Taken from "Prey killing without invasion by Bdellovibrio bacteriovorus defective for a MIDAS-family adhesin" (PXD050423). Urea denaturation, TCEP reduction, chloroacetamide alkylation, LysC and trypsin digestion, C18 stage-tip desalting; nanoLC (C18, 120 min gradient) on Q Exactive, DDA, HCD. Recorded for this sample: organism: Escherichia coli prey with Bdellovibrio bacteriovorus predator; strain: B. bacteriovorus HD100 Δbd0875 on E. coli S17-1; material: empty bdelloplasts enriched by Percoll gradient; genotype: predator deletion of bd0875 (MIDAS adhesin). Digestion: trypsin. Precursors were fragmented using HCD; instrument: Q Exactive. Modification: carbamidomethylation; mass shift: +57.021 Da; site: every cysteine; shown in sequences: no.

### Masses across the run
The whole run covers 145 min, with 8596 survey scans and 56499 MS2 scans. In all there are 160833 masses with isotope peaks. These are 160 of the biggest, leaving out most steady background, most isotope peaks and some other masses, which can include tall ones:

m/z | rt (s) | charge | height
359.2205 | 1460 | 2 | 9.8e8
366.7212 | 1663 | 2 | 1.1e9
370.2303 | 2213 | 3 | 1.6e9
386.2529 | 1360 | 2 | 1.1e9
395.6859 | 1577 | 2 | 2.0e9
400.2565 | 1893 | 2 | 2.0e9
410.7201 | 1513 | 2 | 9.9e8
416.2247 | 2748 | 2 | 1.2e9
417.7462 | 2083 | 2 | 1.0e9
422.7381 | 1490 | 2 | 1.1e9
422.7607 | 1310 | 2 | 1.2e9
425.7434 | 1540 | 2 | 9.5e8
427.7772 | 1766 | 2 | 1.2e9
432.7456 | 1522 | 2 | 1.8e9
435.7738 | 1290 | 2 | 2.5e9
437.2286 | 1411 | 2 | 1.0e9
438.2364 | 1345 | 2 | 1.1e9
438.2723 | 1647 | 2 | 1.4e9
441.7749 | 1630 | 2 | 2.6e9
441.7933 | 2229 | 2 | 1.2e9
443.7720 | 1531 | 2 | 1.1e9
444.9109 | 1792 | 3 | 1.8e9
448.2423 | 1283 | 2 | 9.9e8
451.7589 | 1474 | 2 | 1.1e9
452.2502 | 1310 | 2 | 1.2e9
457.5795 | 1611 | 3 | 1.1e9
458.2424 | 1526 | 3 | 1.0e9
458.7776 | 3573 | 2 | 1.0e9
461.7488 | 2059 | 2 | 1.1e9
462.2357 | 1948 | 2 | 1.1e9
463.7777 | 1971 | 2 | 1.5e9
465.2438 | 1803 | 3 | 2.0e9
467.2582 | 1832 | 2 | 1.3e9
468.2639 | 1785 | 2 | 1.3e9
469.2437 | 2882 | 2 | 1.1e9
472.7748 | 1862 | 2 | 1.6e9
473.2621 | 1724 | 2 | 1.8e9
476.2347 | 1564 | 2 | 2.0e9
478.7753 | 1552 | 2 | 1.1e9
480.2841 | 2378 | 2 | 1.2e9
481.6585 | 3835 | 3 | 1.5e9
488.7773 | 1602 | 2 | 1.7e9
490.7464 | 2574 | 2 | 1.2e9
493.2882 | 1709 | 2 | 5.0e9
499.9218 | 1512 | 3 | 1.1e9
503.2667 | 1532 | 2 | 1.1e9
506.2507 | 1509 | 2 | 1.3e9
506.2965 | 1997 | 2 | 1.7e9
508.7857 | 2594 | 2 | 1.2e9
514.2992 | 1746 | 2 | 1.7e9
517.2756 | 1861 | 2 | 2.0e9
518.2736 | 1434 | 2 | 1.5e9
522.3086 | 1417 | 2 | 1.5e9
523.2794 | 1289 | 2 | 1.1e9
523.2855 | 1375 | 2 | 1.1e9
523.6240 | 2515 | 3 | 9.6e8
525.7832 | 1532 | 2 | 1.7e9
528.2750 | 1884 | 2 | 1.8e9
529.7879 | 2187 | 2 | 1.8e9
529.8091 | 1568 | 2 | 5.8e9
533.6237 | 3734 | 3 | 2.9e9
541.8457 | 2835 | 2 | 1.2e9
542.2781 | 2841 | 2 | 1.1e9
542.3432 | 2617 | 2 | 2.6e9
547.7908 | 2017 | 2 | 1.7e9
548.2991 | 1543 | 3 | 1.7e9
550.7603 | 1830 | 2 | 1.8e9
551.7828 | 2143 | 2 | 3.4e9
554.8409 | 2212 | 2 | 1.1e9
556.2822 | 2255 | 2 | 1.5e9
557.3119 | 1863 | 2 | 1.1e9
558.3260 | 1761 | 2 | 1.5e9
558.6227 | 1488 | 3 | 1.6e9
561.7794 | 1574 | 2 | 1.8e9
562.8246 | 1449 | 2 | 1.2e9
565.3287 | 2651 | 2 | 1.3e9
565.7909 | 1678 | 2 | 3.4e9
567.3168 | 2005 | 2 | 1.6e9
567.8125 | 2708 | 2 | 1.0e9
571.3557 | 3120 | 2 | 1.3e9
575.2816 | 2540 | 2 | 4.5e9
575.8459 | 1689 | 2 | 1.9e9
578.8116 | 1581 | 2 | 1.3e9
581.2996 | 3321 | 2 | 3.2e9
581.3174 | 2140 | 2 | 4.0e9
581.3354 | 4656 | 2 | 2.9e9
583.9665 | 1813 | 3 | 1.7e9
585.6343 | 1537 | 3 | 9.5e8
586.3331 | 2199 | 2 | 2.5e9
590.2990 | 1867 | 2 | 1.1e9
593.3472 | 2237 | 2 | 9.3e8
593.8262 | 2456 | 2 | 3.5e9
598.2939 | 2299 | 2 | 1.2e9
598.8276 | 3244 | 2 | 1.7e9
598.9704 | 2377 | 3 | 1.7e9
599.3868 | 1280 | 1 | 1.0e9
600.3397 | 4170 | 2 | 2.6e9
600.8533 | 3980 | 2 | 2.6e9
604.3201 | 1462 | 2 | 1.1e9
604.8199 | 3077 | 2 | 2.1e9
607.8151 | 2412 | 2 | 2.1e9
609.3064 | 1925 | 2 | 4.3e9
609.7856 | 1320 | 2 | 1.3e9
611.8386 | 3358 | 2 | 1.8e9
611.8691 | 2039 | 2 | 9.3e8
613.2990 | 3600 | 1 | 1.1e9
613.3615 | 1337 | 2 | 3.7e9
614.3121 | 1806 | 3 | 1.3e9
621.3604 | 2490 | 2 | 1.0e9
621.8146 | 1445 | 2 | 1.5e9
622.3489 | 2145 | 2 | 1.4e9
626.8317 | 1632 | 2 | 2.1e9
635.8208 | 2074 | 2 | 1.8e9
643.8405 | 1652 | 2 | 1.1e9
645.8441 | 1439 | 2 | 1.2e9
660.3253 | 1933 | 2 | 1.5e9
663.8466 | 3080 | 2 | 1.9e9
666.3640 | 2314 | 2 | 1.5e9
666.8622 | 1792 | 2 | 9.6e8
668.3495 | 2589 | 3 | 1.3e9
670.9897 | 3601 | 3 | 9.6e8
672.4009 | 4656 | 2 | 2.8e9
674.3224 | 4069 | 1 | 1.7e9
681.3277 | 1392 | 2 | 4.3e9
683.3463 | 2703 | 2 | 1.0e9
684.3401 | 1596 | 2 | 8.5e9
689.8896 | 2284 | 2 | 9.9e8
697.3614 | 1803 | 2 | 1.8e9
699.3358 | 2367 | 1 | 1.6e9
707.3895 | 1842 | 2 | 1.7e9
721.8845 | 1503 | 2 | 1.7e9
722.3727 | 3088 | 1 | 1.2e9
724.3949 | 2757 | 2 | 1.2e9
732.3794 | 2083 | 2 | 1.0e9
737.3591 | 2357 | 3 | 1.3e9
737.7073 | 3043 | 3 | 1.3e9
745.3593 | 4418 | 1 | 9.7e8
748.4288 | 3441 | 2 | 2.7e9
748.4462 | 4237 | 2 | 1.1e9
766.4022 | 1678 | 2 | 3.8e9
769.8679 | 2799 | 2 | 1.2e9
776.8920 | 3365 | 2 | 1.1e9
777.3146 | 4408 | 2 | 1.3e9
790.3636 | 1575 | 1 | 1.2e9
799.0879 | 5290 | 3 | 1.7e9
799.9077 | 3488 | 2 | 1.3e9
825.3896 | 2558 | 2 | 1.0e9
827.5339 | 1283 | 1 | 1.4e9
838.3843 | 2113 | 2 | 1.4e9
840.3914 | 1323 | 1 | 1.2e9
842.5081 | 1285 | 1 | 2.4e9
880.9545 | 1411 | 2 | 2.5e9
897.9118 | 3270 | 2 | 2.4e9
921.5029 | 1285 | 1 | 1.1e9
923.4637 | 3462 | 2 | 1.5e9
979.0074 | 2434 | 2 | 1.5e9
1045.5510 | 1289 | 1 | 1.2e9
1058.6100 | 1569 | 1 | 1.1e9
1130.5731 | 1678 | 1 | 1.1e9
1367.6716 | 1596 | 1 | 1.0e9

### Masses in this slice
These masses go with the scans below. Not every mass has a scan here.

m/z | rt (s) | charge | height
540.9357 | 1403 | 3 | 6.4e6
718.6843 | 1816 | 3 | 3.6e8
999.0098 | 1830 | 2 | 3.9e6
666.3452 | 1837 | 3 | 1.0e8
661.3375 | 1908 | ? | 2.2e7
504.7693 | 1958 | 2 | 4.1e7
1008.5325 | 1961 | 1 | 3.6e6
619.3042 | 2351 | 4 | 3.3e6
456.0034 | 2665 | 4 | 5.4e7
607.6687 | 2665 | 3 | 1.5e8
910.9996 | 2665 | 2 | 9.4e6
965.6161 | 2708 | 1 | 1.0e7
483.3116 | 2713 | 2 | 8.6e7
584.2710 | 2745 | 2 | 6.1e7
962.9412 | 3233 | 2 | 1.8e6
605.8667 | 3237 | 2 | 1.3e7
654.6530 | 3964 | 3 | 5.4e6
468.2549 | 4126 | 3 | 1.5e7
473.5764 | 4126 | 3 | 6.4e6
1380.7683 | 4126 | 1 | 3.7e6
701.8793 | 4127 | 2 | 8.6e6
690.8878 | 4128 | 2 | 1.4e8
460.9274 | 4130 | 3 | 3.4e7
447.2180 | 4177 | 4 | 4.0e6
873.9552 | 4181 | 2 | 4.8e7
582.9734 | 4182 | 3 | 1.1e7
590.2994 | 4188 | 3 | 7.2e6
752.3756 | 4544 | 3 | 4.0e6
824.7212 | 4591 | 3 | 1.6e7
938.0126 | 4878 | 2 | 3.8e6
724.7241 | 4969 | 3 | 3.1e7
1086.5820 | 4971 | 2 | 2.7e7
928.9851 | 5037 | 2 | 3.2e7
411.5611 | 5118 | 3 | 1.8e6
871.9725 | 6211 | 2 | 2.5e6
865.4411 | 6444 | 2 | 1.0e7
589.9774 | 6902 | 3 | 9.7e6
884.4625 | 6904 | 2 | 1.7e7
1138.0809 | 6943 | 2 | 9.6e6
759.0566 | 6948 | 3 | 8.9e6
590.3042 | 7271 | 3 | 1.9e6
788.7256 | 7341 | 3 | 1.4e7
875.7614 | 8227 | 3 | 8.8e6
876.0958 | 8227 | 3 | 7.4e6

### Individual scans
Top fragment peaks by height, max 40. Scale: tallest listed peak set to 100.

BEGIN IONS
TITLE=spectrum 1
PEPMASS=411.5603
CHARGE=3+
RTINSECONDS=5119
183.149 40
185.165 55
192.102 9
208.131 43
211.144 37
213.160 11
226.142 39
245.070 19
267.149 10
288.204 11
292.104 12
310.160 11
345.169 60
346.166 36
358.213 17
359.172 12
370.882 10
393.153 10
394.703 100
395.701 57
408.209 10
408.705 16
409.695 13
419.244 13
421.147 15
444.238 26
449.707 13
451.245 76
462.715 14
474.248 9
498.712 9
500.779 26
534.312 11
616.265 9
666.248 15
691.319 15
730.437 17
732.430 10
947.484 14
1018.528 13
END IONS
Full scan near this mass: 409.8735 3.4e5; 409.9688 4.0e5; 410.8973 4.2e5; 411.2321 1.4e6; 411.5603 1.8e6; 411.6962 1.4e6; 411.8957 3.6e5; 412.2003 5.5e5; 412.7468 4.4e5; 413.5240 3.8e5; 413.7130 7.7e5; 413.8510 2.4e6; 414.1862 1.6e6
Proposed peptides:
1) LTAEDWKTLR (0.35)
Fragment assignments:
mz,ion
288.204,y2
947.484,y7
474.248,y7++
1018.528,y8

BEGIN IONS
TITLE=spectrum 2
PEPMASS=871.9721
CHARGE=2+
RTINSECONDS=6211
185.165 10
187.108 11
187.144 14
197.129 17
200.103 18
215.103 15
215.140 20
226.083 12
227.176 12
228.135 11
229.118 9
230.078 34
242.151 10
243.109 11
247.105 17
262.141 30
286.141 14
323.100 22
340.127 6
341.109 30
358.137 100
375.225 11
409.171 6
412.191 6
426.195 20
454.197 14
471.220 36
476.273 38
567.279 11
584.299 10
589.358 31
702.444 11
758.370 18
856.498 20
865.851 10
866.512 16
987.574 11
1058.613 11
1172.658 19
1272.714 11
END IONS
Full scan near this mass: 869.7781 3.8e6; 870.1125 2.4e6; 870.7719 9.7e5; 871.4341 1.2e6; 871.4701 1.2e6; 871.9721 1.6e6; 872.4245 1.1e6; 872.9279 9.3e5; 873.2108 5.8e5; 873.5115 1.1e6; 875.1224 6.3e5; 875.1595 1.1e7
Proposed peptides:
1) DNQLVNAGDLLLTIDK at M+1 (0.99)
Fragment assignments:
mz,ion
262.141,y2
375.225,y3
476.273,y4
589.358,y5
702.444,y6
987.574,y9
1058.613,y10
1172.658,y11
230.078,b2
358.137,b3
471.220,b4
340.127,b3-H2O
341.109,b3-NH3
454.197,b4-NH3
187.144,int. LT-CO
197.129,int. LT-H2O
215.140,int. LT
227.176,int. LL
229.118,int. DL
242.151,int. QL
243.109,int. NQ
286.141,int. GDL

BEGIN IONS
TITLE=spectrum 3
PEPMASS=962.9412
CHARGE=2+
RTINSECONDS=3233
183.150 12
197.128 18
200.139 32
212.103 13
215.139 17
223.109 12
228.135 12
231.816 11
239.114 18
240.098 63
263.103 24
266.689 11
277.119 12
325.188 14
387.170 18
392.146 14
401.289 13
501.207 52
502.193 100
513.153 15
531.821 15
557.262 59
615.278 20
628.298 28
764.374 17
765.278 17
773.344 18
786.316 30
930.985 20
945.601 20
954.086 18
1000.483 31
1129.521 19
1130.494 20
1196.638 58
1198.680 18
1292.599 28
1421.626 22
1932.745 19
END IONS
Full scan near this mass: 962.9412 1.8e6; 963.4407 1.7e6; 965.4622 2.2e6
Proposed peptides:
1) AVADFEYEMQLAHMNR (0.90)
Fragment assignments:
mz,ion
557.262,y4
628.298,y5
1000.483,y8
1129.521,y9
1292.599,y10
1421.626,y11
615.278,b6-H2O
392.146,int. DFE

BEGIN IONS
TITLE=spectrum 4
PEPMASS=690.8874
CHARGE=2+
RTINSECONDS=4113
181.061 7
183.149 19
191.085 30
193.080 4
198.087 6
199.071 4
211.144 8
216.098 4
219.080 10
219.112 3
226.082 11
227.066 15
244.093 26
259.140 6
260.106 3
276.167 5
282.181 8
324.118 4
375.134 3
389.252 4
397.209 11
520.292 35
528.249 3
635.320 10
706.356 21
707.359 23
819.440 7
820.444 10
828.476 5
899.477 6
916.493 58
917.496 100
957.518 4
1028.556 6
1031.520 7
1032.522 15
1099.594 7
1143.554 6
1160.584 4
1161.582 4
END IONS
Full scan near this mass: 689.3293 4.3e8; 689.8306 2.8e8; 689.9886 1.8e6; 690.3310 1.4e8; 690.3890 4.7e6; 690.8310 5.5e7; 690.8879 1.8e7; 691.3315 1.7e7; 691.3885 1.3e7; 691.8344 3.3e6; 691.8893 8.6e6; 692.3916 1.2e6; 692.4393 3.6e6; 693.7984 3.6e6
Proposed peptides:
1) APLAAEAMGIIAPR (0.90)
Fragment assignments:
mz,ion
828.476,y8
957.518,y9
1028.556,y10
1099.594,y11
282.181,b3
Apparently also in the isolation window: SMQDPIADMLTR, 2+, precursor 689.33. Ions: b2 219.080, y2 276.167, y3 389.252, y4 520.292, y5 635.320, y6 706.356, y7 819.440, y8 916.493, y9 1031.520

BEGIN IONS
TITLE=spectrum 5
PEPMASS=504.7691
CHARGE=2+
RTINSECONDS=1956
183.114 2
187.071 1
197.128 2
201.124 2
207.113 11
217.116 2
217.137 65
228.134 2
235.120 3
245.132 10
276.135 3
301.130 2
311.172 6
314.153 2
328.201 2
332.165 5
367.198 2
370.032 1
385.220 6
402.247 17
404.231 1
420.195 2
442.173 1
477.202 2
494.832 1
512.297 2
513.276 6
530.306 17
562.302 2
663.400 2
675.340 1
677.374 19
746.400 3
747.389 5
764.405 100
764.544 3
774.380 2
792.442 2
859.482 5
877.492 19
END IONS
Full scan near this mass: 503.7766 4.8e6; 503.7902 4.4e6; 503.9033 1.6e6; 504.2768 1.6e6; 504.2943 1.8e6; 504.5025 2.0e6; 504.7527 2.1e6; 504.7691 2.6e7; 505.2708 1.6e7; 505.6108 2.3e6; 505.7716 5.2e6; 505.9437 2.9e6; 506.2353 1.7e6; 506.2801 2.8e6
Proposed peptides:
1) MLSFQGGIR (0.99)
Fragment assignments:
mz,ion
402.247,y4
530.306,y5
677.374,y6
764.405,y7
877.492,y8
245.132,b2
332.165,b3
328.201,y3-NH3
385.220,y4-NH3
513.276,y5-NH3
746.400,y7-H2O
859.482,y8-H2O
314.153,b3-H2O
217.137,a2
183.114,int. LS-H2O
201.124,int. LS
228.134,int. GGI
276.135,int. FQ

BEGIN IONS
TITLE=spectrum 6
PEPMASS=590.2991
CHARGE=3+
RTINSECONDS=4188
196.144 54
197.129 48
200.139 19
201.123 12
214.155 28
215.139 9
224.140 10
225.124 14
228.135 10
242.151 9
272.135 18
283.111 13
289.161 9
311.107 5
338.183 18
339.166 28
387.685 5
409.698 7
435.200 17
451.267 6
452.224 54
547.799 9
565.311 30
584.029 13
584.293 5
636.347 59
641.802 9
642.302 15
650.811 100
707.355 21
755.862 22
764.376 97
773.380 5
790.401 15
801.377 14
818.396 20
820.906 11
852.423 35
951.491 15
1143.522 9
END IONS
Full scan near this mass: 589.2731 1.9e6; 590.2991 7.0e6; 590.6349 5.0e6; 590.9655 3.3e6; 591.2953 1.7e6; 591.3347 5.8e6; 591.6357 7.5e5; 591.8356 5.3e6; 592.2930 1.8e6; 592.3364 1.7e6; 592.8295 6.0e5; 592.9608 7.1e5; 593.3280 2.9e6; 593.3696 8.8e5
Proposed peptides:
1) QINLPTEVSEAIYNR, carrying a sodium ion in place of a proton (+21.982 Da) at an undetermined site (0.90)
Fragment assignments:
mz,ion
289.161,y2
452.224,y3
565.311,y4
636.347,y5
852.423,y7
951.491,y8
650.811,y11++
707.355,y12++
764.376,y13++
242.151,b2
818.396,b7
272.135,y2-NH3
435.200,y3-NH3
641.802,y11-H2O++
642.302,y11-NH3++
755.862,y13-NH3++
224.140,b2-H2O
225.124,b2-NH3
338.183,b3-H2O
339.166,b3-NH3
451.267,b4-H2O
801.377,b7-NH3
214.155,a2
584.293,prec-H2O+++
200.139,int. IN-CO
228.135,int. IN

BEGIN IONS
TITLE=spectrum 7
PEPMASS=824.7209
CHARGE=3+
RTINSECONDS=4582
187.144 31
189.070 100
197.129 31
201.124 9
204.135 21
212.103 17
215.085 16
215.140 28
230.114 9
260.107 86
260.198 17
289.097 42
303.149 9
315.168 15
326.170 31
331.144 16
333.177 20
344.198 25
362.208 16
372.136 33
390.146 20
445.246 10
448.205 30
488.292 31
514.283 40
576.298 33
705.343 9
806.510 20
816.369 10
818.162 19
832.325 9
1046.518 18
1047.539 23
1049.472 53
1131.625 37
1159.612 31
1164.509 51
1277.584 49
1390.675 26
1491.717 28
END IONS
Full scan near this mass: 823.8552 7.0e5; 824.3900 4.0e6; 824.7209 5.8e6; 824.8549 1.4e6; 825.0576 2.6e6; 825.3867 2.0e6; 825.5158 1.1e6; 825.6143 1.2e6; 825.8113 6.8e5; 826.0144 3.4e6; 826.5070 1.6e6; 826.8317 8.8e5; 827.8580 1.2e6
Proposed peptides:
1) GMAACQTLFTILDSEQEKDEGK at M+1 (0.99)
Fragment assignments:
mz,ion
204.135,y2
333.177,y3
448.205,y4
576.298,y5
705.343,y6
1049.472,y9
1164.509,y10
1277.584,y11
1390.675,y12
1491.717,y13
189.070,b2
260.107,b3
331.144,b4
315.168,y3-H2O
816.369,y7-NH3
303.149,a4
187.144,int. TL-CO
197.129,int. TL-H2O
212.103,int. QT-H2O
215.140,int. TL
230.114,int. QT
289.097,int. CQ
344.198,int. TLF-H2O
362.208,int. TLF
372.136,int. CQT-H2O
390.146,int. CQT

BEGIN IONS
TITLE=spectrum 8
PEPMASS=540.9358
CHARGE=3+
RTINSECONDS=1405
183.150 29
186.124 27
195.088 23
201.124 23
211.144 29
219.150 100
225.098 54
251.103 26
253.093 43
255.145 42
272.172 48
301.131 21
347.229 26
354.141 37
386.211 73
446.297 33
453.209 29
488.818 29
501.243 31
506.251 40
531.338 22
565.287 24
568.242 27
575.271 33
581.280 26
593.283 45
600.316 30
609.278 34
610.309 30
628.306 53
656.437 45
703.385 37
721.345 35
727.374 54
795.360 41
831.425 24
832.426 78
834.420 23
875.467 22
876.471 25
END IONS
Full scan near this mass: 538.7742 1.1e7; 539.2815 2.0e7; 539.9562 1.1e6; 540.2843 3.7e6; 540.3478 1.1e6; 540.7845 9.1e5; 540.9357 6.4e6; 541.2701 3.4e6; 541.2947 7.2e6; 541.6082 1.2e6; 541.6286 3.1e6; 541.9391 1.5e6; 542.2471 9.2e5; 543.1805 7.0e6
Proposed peptides:
1) LDHGWWVVSHEQK (0.90)
Fragment assignments:
mz,ion
628.306,y5
727.374,y6
609.278,b5
795.360,b6
386.211,y3-H2O
201.124,a2
581.280,a5

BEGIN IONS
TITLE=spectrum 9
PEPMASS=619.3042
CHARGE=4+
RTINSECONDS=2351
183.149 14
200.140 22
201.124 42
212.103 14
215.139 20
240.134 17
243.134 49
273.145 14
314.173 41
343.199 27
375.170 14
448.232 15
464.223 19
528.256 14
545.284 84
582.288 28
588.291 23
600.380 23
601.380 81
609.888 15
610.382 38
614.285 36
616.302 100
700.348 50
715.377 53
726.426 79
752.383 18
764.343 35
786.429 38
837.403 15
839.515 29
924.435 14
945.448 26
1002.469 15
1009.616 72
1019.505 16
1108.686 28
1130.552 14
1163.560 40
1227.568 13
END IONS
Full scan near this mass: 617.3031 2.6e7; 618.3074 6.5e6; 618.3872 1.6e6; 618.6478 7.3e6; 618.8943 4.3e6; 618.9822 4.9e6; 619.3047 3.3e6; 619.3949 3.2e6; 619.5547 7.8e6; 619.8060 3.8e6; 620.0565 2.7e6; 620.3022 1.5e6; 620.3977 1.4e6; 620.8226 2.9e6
Proposed peptides:
1) RLGCEVTEGKDEWQAVAPSWR (0.90)
Fragment assignments:
mz,ion
448.232,y3
545.284,y4
273.145,y4++
786.429,y7
945.448,b8
1002.469,b9
528.256,y4-NH3
464.223,b8-H2O++

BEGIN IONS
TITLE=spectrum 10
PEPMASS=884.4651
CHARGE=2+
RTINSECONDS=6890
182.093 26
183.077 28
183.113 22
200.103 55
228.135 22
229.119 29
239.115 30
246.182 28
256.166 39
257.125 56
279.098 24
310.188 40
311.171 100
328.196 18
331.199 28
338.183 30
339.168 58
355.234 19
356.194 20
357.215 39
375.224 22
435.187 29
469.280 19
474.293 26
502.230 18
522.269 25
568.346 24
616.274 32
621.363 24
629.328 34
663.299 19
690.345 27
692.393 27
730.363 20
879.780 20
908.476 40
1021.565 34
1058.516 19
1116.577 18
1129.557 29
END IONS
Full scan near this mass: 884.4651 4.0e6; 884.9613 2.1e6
Proposed peptides:
1) QAGVYDLLSEAFVEVK (0.99)
Fragment assignments:
mz,ion
246.182,y2
375.224,y3
474.293,y4
621.363,y5
692.393,y6
908.476,y8
1021.565,y9
200.103,b2
257.125,b3
356.194,b4
357.215,y3-H2O
182.093,b2-H2O
183.077,b2-NH3
239.115,b3-H2O
338.183,b4-H2O
339.168,b4-NH3
502.230,b5-NH3
616.274,b6-H2O
1058.516,b10-H2O
1129.557,b11-H2O
328.196,a4
228.135,int. AGV
229.119,int. DL
279.098,int. YD
435.187,int. GVYD

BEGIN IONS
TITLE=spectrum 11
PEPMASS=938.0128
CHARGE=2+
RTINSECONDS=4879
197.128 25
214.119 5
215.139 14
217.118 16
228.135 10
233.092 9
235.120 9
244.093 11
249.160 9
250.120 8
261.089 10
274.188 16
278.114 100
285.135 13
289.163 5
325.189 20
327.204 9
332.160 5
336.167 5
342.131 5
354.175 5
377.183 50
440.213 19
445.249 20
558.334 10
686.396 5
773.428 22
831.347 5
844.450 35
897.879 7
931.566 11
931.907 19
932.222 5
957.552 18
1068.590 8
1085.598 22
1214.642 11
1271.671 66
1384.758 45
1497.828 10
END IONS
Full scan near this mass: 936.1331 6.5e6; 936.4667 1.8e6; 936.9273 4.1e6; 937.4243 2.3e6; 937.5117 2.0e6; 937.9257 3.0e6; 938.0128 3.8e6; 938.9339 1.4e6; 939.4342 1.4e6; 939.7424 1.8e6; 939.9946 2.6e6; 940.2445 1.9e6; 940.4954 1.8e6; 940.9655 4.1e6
Proposed peptides:
1) YNVILGEQLASQLGVNR at M+1 (0.99)
Fragment assignments:
mz,ion
289.163,y2
445.249,y4
558.334,y5
686.396,y6
773.428,y7
844.450,y8
957.552,y9
1085.598,y10
1214.642,y11
1271.671,y12
1384.758,y13
1497.828,y14
278.114,b2
377.183,b3
1068.590,y10-NH3
261.089,b2-NH3
250.120,a2
214.119,int. NV
327.204,int. NVI

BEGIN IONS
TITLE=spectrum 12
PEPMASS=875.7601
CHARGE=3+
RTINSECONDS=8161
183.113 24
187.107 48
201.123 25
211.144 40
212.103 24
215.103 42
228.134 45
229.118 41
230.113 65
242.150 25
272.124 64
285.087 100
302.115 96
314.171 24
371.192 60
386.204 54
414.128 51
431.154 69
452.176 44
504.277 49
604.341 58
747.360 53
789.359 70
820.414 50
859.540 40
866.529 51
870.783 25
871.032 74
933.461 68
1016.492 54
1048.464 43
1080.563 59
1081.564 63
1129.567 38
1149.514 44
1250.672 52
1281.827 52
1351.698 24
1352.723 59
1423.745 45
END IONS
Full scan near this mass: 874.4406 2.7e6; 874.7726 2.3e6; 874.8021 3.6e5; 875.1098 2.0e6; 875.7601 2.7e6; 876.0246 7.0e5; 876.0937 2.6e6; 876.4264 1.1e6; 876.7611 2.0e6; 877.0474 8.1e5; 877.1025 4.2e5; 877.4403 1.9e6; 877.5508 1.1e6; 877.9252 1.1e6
Proposed peptides:
1) MGMELNLVQLIAYTDWNETQQK (0.90)
Fragment assignments:
mz,ion
504.277,y4
747.360,y6
1048.464,y8
1149.514,y9
789.359,b7
1016.492,b9
1129.567,b10
386.204,y3-NH3
Apparently also in the isolation window: WDEVGVDVVAEATGLFLTDETARK, 3+, precursor 874.44. Ions: b2 302.115, b3 431.154, y5 604.341, y7 820.414, y9 1080.563, y11 1250.672

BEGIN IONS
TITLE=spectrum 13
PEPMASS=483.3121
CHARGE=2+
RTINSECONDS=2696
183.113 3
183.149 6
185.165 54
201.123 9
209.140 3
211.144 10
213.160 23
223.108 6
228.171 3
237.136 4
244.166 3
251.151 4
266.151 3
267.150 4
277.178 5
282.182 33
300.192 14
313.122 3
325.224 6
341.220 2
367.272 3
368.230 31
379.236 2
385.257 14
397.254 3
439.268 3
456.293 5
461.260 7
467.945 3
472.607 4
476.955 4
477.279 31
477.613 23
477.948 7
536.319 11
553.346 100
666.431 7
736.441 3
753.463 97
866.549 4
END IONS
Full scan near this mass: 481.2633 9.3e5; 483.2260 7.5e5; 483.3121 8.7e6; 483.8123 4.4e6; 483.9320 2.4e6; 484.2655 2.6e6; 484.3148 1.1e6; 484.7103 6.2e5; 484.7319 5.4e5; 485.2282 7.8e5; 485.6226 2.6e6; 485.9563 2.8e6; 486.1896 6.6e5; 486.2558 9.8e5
Proposed peptides:
1) VISLPAPLR (0.99)
Fragment assignments:
mz,ion
385.257,y3
456.293,y4
553.346,y5
277.178,y5++
666.431,y6
753.463,y7
866.549,y8
213.160,b2
300.192,b3
368.230,y3-NH3
439.268,y4-NH3
536.319,y5-NH3
736.441,y7-NH3
282.182,b3-H2O
185.165,a2
183.113,int. IS-H2O
183.149,int. LP-CO
201.123,int. IS
211.144,int. LP
266.151,int. PAP
379.236,int. LPAP

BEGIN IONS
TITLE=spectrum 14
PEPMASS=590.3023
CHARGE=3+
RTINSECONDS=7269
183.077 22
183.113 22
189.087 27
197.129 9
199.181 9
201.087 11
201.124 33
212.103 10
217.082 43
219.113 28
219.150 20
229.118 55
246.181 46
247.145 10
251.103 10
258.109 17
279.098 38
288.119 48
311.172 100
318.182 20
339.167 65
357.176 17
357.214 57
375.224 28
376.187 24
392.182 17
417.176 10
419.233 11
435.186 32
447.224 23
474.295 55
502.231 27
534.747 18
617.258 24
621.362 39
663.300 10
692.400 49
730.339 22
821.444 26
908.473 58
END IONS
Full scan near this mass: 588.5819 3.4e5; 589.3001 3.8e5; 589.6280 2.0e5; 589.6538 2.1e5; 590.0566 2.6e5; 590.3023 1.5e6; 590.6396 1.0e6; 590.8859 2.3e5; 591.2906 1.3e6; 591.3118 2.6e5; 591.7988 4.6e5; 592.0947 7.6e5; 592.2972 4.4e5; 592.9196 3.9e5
Against scan 10, this peptide measures about 0.97 Da heavier. The peaks in common include that scan's y2, y3, y4, y5, y6 and y8.
Proposed peptides:
1) Q(deam)AGVYDLLSEAFVEVK (0.90)
Fragment assignments:
mz,ion
246.181,y2
375.224,y3
474.295,y4
621.362,y5
692.400,y6
821.444,y7
908.473,y8
201.087,b2
258.109,b3
357.176,b4
357.214,y3-H2O
183.077,b2-H2O
339.167,b4-H2O
502.231,b5-H2O
617.258,b6-H2O
730.339,b7-H2O
183.113,int. LS-H2O
189.087,int. SE-CO
201.124,int. LS
217.082,int. SE
219.113,int. AF
219.150,int. FV-CO
229.118,int. DL
247.145,int. FV
251.103,int. YD-CO
279.098,int. YD
288.119,int. SEA
318.182,int. AFV
376.187,int. FVE
392.182,int. YDL
435.186,int. GVYD
447.224,int. EAFV

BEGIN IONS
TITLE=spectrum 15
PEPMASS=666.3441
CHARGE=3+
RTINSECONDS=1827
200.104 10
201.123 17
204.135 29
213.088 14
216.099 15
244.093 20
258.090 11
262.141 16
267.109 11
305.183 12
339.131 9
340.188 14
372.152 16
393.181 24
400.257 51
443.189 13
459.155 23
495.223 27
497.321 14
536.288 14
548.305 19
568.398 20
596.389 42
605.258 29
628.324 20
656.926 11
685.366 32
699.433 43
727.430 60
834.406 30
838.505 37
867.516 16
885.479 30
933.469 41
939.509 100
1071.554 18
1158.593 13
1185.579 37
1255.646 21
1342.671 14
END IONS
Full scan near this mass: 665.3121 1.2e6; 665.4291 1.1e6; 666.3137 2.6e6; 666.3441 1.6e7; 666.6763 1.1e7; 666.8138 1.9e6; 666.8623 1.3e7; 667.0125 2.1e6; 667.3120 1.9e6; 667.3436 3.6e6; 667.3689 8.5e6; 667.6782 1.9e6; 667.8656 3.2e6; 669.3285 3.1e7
Proposed peptides:
1) NEQAVISPSWSIHSGVGTK (0.99)
Fragment assignments:
mz,ion
305.183,y3
548.305,y6
685.366,y7
885.479,y9
1071.554,y10
536.288,y10++
1158.593,y11
1255.646,y12
628.324,y12++
1342.671,y13
244.093,b2
372.152,b3
443.189,b4
933.469,y18-NH3++
216.099,a2

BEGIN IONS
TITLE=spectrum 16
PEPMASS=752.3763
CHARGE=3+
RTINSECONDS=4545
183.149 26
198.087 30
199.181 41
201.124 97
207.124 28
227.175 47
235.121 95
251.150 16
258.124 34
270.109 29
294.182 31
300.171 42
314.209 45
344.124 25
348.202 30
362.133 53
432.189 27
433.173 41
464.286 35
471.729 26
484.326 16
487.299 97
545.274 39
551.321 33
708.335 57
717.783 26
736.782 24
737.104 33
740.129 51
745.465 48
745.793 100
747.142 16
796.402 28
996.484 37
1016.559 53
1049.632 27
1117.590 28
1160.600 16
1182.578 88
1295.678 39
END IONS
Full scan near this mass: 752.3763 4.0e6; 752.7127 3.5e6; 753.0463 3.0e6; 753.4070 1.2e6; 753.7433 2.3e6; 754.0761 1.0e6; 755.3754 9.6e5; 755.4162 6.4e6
Proposed peptides:
1) QSYALYPHLSVAENMSFGLK (0.90)
Fragment assignments:
mz,ion
464.286,y4
551.321,y5
796.402,y7
996.484,y9
1182.578,y11
1295.678,y12
198.087,b2-H2O
362.133,b3-NH3
432.189,b4-H2O
433.173,b4-NH3
545.274,b5-H2O
708.335,b6-H2O
471.729,b8-H2O++
348.202,int. PHL

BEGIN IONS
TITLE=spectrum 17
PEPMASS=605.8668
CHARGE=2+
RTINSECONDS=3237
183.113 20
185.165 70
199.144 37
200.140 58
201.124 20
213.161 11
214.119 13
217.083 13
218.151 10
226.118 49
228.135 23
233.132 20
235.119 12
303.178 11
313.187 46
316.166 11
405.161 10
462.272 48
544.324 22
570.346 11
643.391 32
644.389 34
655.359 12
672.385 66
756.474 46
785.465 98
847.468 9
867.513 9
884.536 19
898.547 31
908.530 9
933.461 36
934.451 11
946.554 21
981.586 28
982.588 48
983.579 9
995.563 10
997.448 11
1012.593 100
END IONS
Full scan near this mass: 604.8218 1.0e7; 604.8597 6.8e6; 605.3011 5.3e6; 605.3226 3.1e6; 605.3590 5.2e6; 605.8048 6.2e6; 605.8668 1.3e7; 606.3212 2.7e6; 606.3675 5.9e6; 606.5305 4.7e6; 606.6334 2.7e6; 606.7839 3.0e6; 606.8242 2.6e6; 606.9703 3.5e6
Proposed peptides:
1) VVNLLQQLQR (0.99)
Fragment assignments:
mz,ion
303.178,y2
544.324,y4
672.385,y5
785.465,y6
898.547,y7
1012.593,y8
199.144,b2
313.187,b3
655.359,y5-NH3
995.563,y8-NH3

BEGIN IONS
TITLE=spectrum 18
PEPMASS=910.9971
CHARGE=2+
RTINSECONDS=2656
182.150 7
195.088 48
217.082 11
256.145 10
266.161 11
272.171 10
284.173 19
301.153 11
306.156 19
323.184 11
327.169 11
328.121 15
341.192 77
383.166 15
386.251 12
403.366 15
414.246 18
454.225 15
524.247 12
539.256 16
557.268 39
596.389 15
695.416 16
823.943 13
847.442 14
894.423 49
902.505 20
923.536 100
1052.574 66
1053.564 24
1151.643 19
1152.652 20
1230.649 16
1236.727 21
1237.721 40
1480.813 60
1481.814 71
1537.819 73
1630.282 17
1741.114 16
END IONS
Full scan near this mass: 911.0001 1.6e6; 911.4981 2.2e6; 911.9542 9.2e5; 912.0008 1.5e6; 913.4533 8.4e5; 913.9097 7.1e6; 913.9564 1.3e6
Proposed peptides:
1) RGSLPIALDEVITDGHK (0.99)
Fragment assignments:
mz,ion
284.173,y2
341.192,y3
557.268,y5
414.246,b4
695.416,b7
923.536,b9
1052.574,b10
1151.643,b11
1480.813,b14
1537.819,b15
266.161,y2-H2O
323.184,y3-H2O
539.256,y5-H2O
823.943,y16-H2O++
386.251,a4
195.088,int. GH
217.082,int. TD
1152.652,b11 M+1
1481.814,b14 M+1

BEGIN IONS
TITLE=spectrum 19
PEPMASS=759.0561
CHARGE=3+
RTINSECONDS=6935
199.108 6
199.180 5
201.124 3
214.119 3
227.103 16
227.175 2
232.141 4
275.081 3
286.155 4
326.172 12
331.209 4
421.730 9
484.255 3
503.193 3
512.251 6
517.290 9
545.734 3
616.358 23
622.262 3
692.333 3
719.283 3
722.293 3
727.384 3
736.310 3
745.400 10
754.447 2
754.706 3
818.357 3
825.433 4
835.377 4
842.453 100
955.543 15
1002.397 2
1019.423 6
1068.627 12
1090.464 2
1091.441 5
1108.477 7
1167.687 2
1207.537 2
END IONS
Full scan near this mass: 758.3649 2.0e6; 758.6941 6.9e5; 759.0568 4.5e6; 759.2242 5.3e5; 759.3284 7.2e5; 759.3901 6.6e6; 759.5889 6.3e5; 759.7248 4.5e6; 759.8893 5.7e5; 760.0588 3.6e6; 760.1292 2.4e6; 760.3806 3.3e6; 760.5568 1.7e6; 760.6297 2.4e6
Proposed peptides:
1) VNSFCNIDSAVLLPEVWVGR (0.99)
Fragment assignments:
mz,ion
232.141,y2
331.209,y3
517.290,y4
616.358,y5
745.400,y6
842.453,y7
421.730,y7++
955.543,y8
1068.627,y9
1167.687,y10
214.119,b2
722.293,b6
835.377,b7
1108.477,b10
1207.537,b11
727.384,y6-H2O
825.433,y7-NH3
818.357,b7-NH3
1019.423,b9-H2O
1090.464,b10-H2O
1091.441,b10-NH3
199.108,int. PE-CO
199.180,int. LL-CO
227.103,int. PE
227.175,int. LL
275.081,int. CN
286.155,int. VW
326.172,int. PEV
503.193,int. CNID
512.251,int. PEVW

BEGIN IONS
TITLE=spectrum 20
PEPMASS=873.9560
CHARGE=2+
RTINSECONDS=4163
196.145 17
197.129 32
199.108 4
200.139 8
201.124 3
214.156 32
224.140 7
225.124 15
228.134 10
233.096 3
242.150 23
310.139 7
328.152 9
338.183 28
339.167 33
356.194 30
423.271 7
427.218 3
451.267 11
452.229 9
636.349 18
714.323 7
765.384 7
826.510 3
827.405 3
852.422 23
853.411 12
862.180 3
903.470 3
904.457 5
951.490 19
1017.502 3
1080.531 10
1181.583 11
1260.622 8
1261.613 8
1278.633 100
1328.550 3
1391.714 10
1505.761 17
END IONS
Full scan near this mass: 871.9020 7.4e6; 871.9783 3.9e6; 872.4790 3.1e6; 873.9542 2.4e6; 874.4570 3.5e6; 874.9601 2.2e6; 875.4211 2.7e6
Against scan 6, the neutral mass is about 21.98 Da lighter. The peaks in common include scan 6's b2, y3, y5, y7 and y8.
Proposed peptides:
1) QINLPTEVSEAIYNR (0.99)
Fragment assignments:
mz,ion
452.229,y3
636.349,y5
765.384,y6
852.422,y7
951.490,y8
1080.531,y9
1181.583,y10
1278.633,y11
1391.714,y12
1505.761,y13
242.150,b2
356.194,b3
1260.622,y11-H2O
1261.613,y11-NH3
224.140,b2-H2O
225.124,b2-NH3
338.183,b3-H2O
339.167,b3-NH3
451.267,b4-H2O
214.156,a2
199.108,int. PT
200.139,int. IN-CO
228.134,int. IN
310.139,int. PTE-H2O
328.152,int. PTE
427.218,int. PTEV

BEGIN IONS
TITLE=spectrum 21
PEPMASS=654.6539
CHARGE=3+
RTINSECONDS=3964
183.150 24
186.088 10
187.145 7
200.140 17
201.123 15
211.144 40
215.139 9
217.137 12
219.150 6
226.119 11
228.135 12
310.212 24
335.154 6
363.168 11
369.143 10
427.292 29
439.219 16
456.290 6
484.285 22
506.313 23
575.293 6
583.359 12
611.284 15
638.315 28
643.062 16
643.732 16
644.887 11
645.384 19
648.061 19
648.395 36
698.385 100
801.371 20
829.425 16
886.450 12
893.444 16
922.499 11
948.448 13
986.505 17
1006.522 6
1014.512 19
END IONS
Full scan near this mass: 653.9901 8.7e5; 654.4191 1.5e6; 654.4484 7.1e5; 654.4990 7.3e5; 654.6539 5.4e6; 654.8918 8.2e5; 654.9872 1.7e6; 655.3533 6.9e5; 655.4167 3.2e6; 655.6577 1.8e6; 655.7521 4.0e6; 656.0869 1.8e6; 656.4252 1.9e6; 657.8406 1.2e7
Proposed peptides:
1) RDLVVDMGQFYAQYEK (0.99)
Fragment assignments:
mz,ion
439.219,y3
638.315,y5
801.371,y6
948.448,y7
484.285,b4
583.359,b5
698.385,b6
829.425,b7
886.450,b8
1014.512,b9
456.290,a4
986.505,a9
363.168,int. YAQ

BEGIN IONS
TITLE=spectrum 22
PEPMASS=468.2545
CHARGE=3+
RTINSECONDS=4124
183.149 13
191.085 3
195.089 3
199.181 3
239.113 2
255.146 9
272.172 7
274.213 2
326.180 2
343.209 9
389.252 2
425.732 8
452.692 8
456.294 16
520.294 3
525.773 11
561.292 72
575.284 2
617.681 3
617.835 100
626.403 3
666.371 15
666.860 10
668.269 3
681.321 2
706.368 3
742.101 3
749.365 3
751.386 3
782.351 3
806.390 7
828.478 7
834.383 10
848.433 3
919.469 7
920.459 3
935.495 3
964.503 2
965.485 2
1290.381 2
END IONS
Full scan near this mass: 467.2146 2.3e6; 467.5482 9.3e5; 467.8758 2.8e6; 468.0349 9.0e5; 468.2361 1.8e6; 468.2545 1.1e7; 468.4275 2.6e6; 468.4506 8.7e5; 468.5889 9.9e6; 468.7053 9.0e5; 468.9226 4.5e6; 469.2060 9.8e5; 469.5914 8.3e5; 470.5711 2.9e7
Proposed peptides:
1) APLAAEAMGIIAPR with a sodium ion in place of a proton (+21.982 Da); the site is not settled (0.90)
Fragment assignments:
mz,ion
272.172,y2
343.209,y3
456.294,y4
626.403,y6
828.478,y8
525.773,y10++
561.292,y11++
617.835,y12++
575.284,b6
834.383,b9
255.146,y2-NH3
326.180,y3-NH3
806.390,a9

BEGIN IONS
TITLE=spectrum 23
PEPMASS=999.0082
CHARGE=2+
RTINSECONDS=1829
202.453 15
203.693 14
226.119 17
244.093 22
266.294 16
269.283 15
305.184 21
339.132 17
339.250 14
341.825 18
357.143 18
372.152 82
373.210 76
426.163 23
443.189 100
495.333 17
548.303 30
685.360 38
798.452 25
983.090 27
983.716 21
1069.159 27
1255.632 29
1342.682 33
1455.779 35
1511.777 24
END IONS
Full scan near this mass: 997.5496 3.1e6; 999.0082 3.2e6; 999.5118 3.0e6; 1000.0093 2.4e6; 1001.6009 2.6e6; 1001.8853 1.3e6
Same neutral mass as scan 15, at another charge and at about the same time. Shared peaks include that scan's b2, b3, b4, y3, y6, y7, y12 and y13.
Proposed peptides:
1) NEQAVISPSWSIHSGVGTK (0.99)
Fragment assignments:
mz,ion
305.184,y3
548.303,y6
685.360,y7
798.452,y8
1255.632,y12
1342.682,y13
1455.779,y14
244.093,b2
372.152,b3
443.189,b4
426.163,b4-NH3

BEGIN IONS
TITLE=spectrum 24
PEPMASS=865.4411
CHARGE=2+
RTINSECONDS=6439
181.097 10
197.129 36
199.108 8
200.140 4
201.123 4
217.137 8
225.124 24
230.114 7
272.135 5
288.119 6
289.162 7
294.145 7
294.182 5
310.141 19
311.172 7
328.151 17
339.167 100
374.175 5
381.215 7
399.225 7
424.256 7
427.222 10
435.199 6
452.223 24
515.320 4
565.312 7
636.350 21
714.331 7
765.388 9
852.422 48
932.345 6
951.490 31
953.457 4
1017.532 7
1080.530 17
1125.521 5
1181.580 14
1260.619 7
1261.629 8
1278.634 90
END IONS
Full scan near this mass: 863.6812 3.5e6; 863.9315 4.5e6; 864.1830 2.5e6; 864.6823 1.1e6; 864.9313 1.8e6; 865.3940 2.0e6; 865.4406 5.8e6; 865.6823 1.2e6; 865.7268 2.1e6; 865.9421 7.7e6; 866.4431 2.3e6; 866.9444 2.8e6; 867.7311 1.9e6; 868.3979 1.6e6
Compared with scan 20, this peptide measures about 17.03 Da lighter. Shared peaks include that scan's y3, y5, y6, y7, y8, y9 and y10. Shifted by that mass: scan 20's b2 to 225.124, b3 to 339.167.
Proposed peptides:
1) (pyro)-QINLPTEVSEAIYNR (0.99)
Fragment assignments:
mz,ion
289.162,y2
452.223,y3
565.312,y4
636.350,y5
765.388,y6
852.422,y7
951.490,y8
1080.530,y9
1181.580,y10
225.124,b2
339.167,b3
272.135,y2-NH3
435.199,y3-NH3
1260.619,y11-H2O
1261.629,b12-NH3
197.129,a2
311.172,a3
181.097,int. PT-H2O
199.108,int. PT
288.119,int. SEA
310.141,int. PTE-H2O
328.151,int. PTE
427.222,int. PTEV

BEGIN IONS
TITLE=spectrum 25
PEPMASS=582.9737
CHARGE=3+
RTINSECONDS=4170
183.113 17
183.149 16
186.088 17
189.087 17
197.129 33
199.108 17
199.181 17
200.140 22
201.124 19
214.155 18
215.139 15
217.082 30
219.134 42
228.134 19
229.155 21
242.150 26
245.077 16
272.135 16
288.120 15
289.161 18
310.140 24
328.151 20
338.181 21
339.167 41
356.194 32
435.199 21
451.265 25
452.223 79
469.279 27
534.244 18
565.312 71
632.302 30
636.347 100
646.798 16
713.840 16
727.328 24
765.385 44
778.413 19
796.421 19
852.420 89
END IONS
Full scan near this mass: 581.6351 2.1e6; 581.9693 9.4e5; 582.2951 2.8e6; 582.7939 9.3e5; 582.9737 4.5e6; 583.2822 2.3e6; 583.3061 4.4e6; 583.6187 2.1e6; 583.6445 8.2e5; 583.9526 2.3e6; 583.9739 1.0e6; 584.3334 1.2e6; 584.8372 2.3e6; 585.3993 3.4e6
Same neutral mass as scan 20, in a different charge state and at about the same time. The peaks in common include that scan's b2, b3, y3, y5, y6 and y7.
Proposed peptides:
1) QINLPTEVSEAIYNR (0.99)
Fragment assignments:
mz,ion
289.161,y2
452.223,y3
565.312,y4
636.347,y5
765.385,y6
852.420,y7
242.150,b2
356.194,b3
469.279,b4
796.421,b7
272.135,y2-NH3
435.199,y3-NH3
338.181,b3-H2O
339.167,b3-NH3
451.265,b4-H2O
778.413,b7-H2O
214.155,a2
189.087,int. SE-CO
199.108,int. PT
200.140,int. IN-CO
217.082,int. SE
228.134,int. IN
288.120,int. SEA
310.140,int. PTE-H2O
328.151,int. PTE

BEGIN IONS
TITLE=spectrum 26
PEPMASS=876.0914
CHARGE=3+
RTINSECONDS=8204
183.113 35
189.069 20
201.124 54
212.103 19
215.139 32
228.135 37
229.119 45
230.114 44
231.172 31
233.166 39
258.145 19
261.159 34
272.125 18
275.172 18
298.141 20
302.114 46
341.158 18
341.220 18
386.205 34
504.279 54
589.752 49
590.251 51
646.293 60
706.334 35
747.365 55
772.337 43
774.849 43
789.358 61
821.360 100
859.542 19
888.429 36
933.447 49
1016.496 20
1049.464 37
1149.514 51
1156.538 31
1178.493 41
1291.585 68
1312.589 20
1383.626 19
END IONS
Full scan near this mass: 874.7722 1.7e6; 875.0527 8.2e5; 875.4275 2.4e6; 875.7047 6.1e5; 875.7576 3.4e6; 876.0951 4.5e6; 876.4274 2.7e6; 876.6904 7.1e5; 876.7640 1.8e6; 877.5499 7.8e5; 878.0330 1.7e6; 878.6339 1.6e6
Proposed peptides:
1) MGMELNLVQLIAYTDWNETQQK at M+1 (0.85)
2) MGMELNLVQ(deam)LIAYTDWNETQQK (0.05)
Fragment assignments for the leading candidate:
mz,ion
275.172,y2
504.279,y4
747.365,y6
933.447,y7
1149.514,y9
1312.589,y10
1383.626,y11
189.069,b2
789.358,b7
888.429,b8
1016.496,b9
258.145,y2-NH3
386.205,y3-NH3
772.337,b7-NH3
341.220,int. LNL

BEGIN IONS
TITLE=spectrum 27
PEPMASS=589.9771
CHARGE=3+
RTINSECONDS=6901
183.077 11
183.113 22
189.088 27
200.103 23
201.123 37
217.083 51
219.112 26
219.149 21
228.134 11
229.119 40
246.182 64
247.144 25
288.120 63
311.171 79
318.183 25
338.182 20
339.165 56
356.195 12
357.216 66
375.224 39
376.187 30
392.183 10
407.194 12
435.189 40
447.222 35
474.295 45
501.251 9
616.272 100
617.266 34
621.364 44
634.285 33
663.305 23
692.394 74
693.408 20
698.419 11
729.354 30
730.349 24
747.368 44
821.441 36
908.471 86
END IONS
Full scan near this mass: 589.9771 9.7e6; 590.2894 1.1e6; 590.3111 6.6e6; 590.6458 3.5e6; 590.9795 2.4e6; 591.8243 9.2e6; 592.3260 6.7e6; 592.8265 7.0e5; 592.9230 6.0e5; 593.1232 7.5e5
Same neutral mass as scan 10, at another charge and at about the same time. The peaks in common include that scan's b2, b4, y2, y3, y4, y5, y6 and y8.
Proposed peptides:
1) QAGVYDLLSEAFVEVK (0.99)
Fragment assignments:
mz,ion
246.182,y2
375.224,y3
474.295,y4
621.364,y5
692.394,y6
821.441,y7
908.471,y8
200.103,b2
356.195,b4
634.285,b6
747.368,b7
357.216,y3-H2O
183.077,b2-NH3
338.182,b4-H2O
339.165,b4-NH3
501.251,b5-H2O
616.272,b6-H2O
617.266,b6-NH3
729.354,b7-H2O
730.349,b7-NH3
183.113,int. LS-H2O
189.088,int. SE-CO
201.123,int. LS
217.083,int. SE
219.112,int. AF
219.149,int. FV-CO
228.134,int. AGV
229.119,int. DL
247.144,int. FV
288.120,int. SEA
318.183,int. AFV
376.187,int. FVE
392.183,int. YDL
435.189,int. GVYD
447.222,int. EAFV

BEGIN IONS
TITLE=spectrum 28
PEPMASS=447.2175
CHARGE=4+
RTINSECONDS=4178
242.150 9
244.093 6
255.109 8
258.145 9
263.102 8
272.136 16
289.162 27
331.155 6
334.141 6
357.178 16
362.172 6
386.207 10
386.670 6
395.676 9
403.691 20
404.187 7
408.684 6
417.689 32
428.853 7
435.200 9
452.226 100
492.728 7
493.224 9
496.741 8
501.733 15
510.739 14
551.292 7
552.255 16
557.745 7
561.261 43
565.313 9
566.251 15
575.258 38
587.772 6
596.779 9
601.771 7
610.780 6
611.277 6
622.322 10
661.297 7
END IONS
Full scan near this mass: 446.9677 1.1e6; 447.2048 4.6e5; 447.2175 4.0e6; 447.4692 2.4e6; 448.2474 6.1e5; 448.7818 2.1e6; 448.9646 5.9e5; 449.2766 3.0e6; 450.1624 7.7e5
Proposed peptides: no confident match

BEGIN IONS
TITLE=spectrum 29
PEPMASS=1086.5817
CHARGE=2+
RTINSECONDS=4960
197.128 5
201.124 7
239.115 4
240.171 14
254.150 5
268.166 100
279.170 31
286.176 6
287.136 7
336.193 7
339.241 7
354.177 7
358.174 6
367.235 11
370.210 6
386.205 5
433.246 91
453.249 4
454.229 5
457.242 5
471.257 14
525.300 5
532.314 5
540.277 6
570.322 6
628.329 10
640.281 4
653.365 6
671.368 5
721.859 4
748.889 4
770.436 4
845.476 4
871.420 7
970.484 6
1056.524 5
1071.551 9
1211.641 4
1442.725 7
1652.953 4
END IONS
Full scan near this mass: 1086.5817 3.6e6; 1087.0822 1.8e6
Proposed peptides:
1) VTGQALTVNEKGEDVVVPGLF (0.99)
Fragment assignments:
mz,ion
279.170,y2
336.193,y3
433.246,y4
532.314,y5
845.476,y8
201.124,b2
386.205,b4
457.242,b5
570.322,b6
671.368,b7
770.436,b8
1442.725,b14
721.859,b14++
653.365,b7-H2O
197.128,int. VP
254.150,int. VPG
268.166,int. PGL
286.176,int. ALT
287.136,int. TGQ
358.174,int. TGQA
367.235,int. VPGL
370.210,int. GQAL
471.257,int. VNEK

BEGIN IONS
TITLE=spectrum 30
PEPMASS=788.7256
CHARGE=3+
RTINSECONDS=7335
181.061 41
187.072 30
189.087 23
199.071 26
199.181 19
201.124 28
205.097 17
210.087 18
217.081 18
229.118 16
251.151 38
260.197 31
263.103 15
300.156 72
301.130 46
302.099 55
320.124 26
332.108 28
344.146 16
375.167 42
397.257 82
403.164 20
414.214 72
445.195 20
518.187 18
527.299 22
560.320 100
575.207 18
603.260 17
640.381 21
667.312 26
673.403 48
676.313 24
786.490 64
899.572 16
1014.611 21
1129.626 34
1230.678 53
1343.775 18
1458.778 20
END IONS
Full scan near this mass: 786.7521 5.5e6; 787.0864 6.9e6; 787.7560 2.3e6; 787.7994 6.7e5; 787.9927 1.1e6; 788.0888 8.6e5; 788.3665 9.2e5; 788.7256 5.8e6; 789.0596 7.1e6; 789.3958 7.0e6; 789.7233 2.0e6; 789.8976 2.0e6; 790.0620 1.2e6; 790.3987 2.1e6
Proposed peptides:
1) ESGFDGELADLTDDILIYHLK (0.99)
Fragment assignments:
mz,ion
260.197,y2
397.257,y3
560.320,y4
673.403,y5
786.490,y6
899.572,y7
1014.611,y8
1129.626,y9
1230.678,y10
1343.775,y11
1458.778,y12
217.081,b2
199.071,b2-H2O
403.164,b4-H2O
518.187,b5-H2O
575.207,b6-H2O
189.087,a2
187.072,int. GE
201.124,int. DL-CO
205.097,int. GF
229.118,int. DL
251.151,int. HL
263.103,int. FD
300.156,int. GEL
301.130,int. YH
302.099,int. DGE
320.124,int. GFD
332.108,int. TDD
344.146,int. DDI
414.214,int. IYH
445.195,int. DLTD
527.299,int. LIYH

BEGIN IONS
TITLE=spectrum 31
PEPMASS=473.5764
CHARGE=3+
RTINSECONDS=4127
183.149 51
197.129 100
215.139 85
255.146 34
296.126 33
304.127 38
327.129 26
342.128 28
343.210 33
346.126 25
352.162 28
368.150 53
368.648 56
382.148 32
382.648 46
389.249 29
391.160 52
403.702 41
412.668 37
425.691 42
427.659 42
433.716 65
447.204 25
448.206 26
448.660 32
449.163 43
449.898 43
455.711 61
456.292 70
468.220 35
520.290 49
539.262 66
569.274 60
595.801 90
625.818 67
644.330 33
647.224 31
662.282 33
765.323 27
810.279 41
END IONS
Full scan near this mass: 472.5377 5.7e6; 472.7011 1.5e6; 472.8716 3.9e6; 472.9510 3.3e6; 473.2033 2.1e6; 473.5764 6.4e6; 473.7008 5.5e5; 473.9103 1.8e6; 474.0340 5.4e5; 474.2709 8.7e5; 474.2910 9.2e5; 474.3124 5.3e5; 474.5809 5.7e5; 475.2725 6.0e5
Proposed peptides:
1) APLAAEAMGIIAPR plus a calcium ion in place of two protons (+37.947 Da), site not determined (0.40)
Fragment assignments:
mz,ion
343.210,y3
456.292,y4
569.274,y11++
625.818,y12++
449.898,y13+++
662.282,b7
255.146,y2-NH3

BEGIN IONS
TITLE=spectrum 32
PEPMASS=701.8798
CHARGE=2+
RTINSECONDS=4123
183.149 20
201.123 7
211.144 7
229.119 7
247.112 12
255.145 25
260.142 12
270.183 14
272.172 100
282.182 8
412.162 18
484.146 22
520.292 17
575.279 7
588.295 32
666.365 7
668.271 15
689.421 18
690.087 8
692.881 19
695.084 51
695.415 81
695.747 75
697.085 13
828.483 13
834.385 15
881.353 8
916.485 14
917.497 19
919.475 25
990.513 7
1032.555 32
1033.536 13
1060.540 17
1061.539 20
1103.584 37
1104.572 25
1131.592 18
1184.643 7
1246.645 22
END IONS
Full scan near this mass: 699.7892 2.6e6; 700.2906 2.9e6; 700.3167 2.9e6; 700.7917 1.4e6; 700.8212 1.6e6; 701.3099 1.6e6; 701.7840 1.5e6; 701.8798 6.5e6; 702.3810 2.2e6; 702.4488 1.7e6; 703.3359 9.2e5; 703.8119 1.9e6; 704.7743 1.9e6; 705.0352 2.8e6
Same neutral mass and time as scan 22, whose b6, b9, y2 and y8 recur. So it is probably the same peptide, though this scan can't settle it alone.
Proposed peptides: no reliable match

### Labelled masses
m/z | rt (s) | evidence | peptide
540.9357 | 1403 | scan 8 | LDHGWWVVSHEQK
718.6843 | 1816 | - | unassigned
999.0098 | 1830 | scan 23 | NEQAVISPSWSIHSGVGTK
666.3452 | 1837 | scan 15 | NEQAVISPSWSIHSGVGTK
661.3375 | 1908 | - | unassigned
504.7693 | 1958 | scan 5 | MLSFQGGIR
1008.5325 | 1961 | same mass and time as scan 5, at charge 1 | MLSFQGGIR
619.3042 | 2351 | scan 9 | RLGCEVTEGKDEWQAVAPSWR
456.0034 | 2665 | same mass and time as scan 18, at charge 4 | RGSLPIALDEVITDGHK
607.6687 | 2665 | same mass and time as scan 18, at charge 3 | RGSLPIALDEVITDGHK
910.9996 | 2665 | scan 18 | RGSLPIALDEVITDGHK
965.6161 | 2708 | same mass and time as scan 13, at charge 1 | VISLPAPLR
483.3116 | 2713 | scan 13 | VISLPAPLR
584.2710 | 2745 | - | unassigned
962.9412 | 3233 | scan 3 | AVADFEYEMQLAHMNR
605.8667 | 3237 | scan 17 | VVNLLQQLQR
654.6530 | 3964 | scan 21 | RDLVVDMGQFYAQYEK
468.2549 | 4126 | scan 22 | APLAAEAMGIIAPR, carrying a sodium ion in place of a proton (+21.982 Da) at an undetermined site
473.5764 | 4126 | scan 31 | APLAAEAMGIIAPR, carrying a calcium ion in place of two protons (+37.947 Da) at an undetermined site (only a guess)
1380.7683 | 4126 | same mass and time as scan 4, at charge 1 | APLAAEAMGIIAPR
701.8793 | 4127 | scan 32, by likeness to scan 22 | APLAAEAMGIIAPR plus a sodium ion in place of a proton (+21.982 Da), site not determined
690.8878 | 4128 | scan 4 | APLAAEAMGIIAPR
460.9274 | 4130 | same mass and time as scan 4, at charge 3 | APLAAEAMGIIAPR
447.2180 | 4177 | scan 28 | unassigned
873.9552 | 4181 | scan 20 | QINLPTEVSEAIYNR
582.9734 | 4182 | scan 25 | QINLPTEVSEAIYNR
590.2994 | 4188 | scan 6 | QINLPTEVSEAIYNR with a sodium ion in place of a proton (+21.982 Da); the site is not settled
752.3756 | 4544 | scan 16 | QSYALYPHLSVAENMSFGLK
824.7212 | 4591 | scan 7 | GMAACQTLFTILDSEQEKDEGK at M+1
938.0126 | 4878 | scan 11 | YNVILGEQLASQLGVNR at M+1
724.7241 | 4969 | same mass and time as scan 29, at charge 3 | VTGQALTVNEKGEDVVVPGLF
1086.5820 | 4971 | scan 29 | VTGQALTVNEKGEDVVVPGLF
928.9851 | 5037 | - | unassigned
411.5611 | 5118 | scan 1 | LTAEDWKTLR (only a guess)
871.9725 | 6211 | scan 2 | DNQLVNAGDLLLTIDK at M+1
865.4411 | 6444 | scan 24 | (pyro)-QINLPTEVSEAIYNR
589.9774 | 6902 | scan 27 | QAGVYDLLSEAFVEVK
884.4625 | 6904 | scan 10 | QAGVYDLLSEAFVEVK
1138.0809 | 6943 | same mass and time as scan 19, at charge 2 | VNSFCNIDSAVLLPEVWVGR
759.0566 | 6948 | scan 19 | VNSFCNIDSAVLLPEVWVGR
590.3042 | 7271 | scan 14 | Q(deam)AGVYDLLSEAFVEVK
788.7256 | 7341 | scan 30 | ESGFDGELADLTDDILIYHLK
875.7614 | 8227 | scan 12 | MGMELNLVQLIAYTDWNETQQK
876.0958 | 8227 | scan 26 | MGMELNLVQLIAYTDWNETQQK at M+1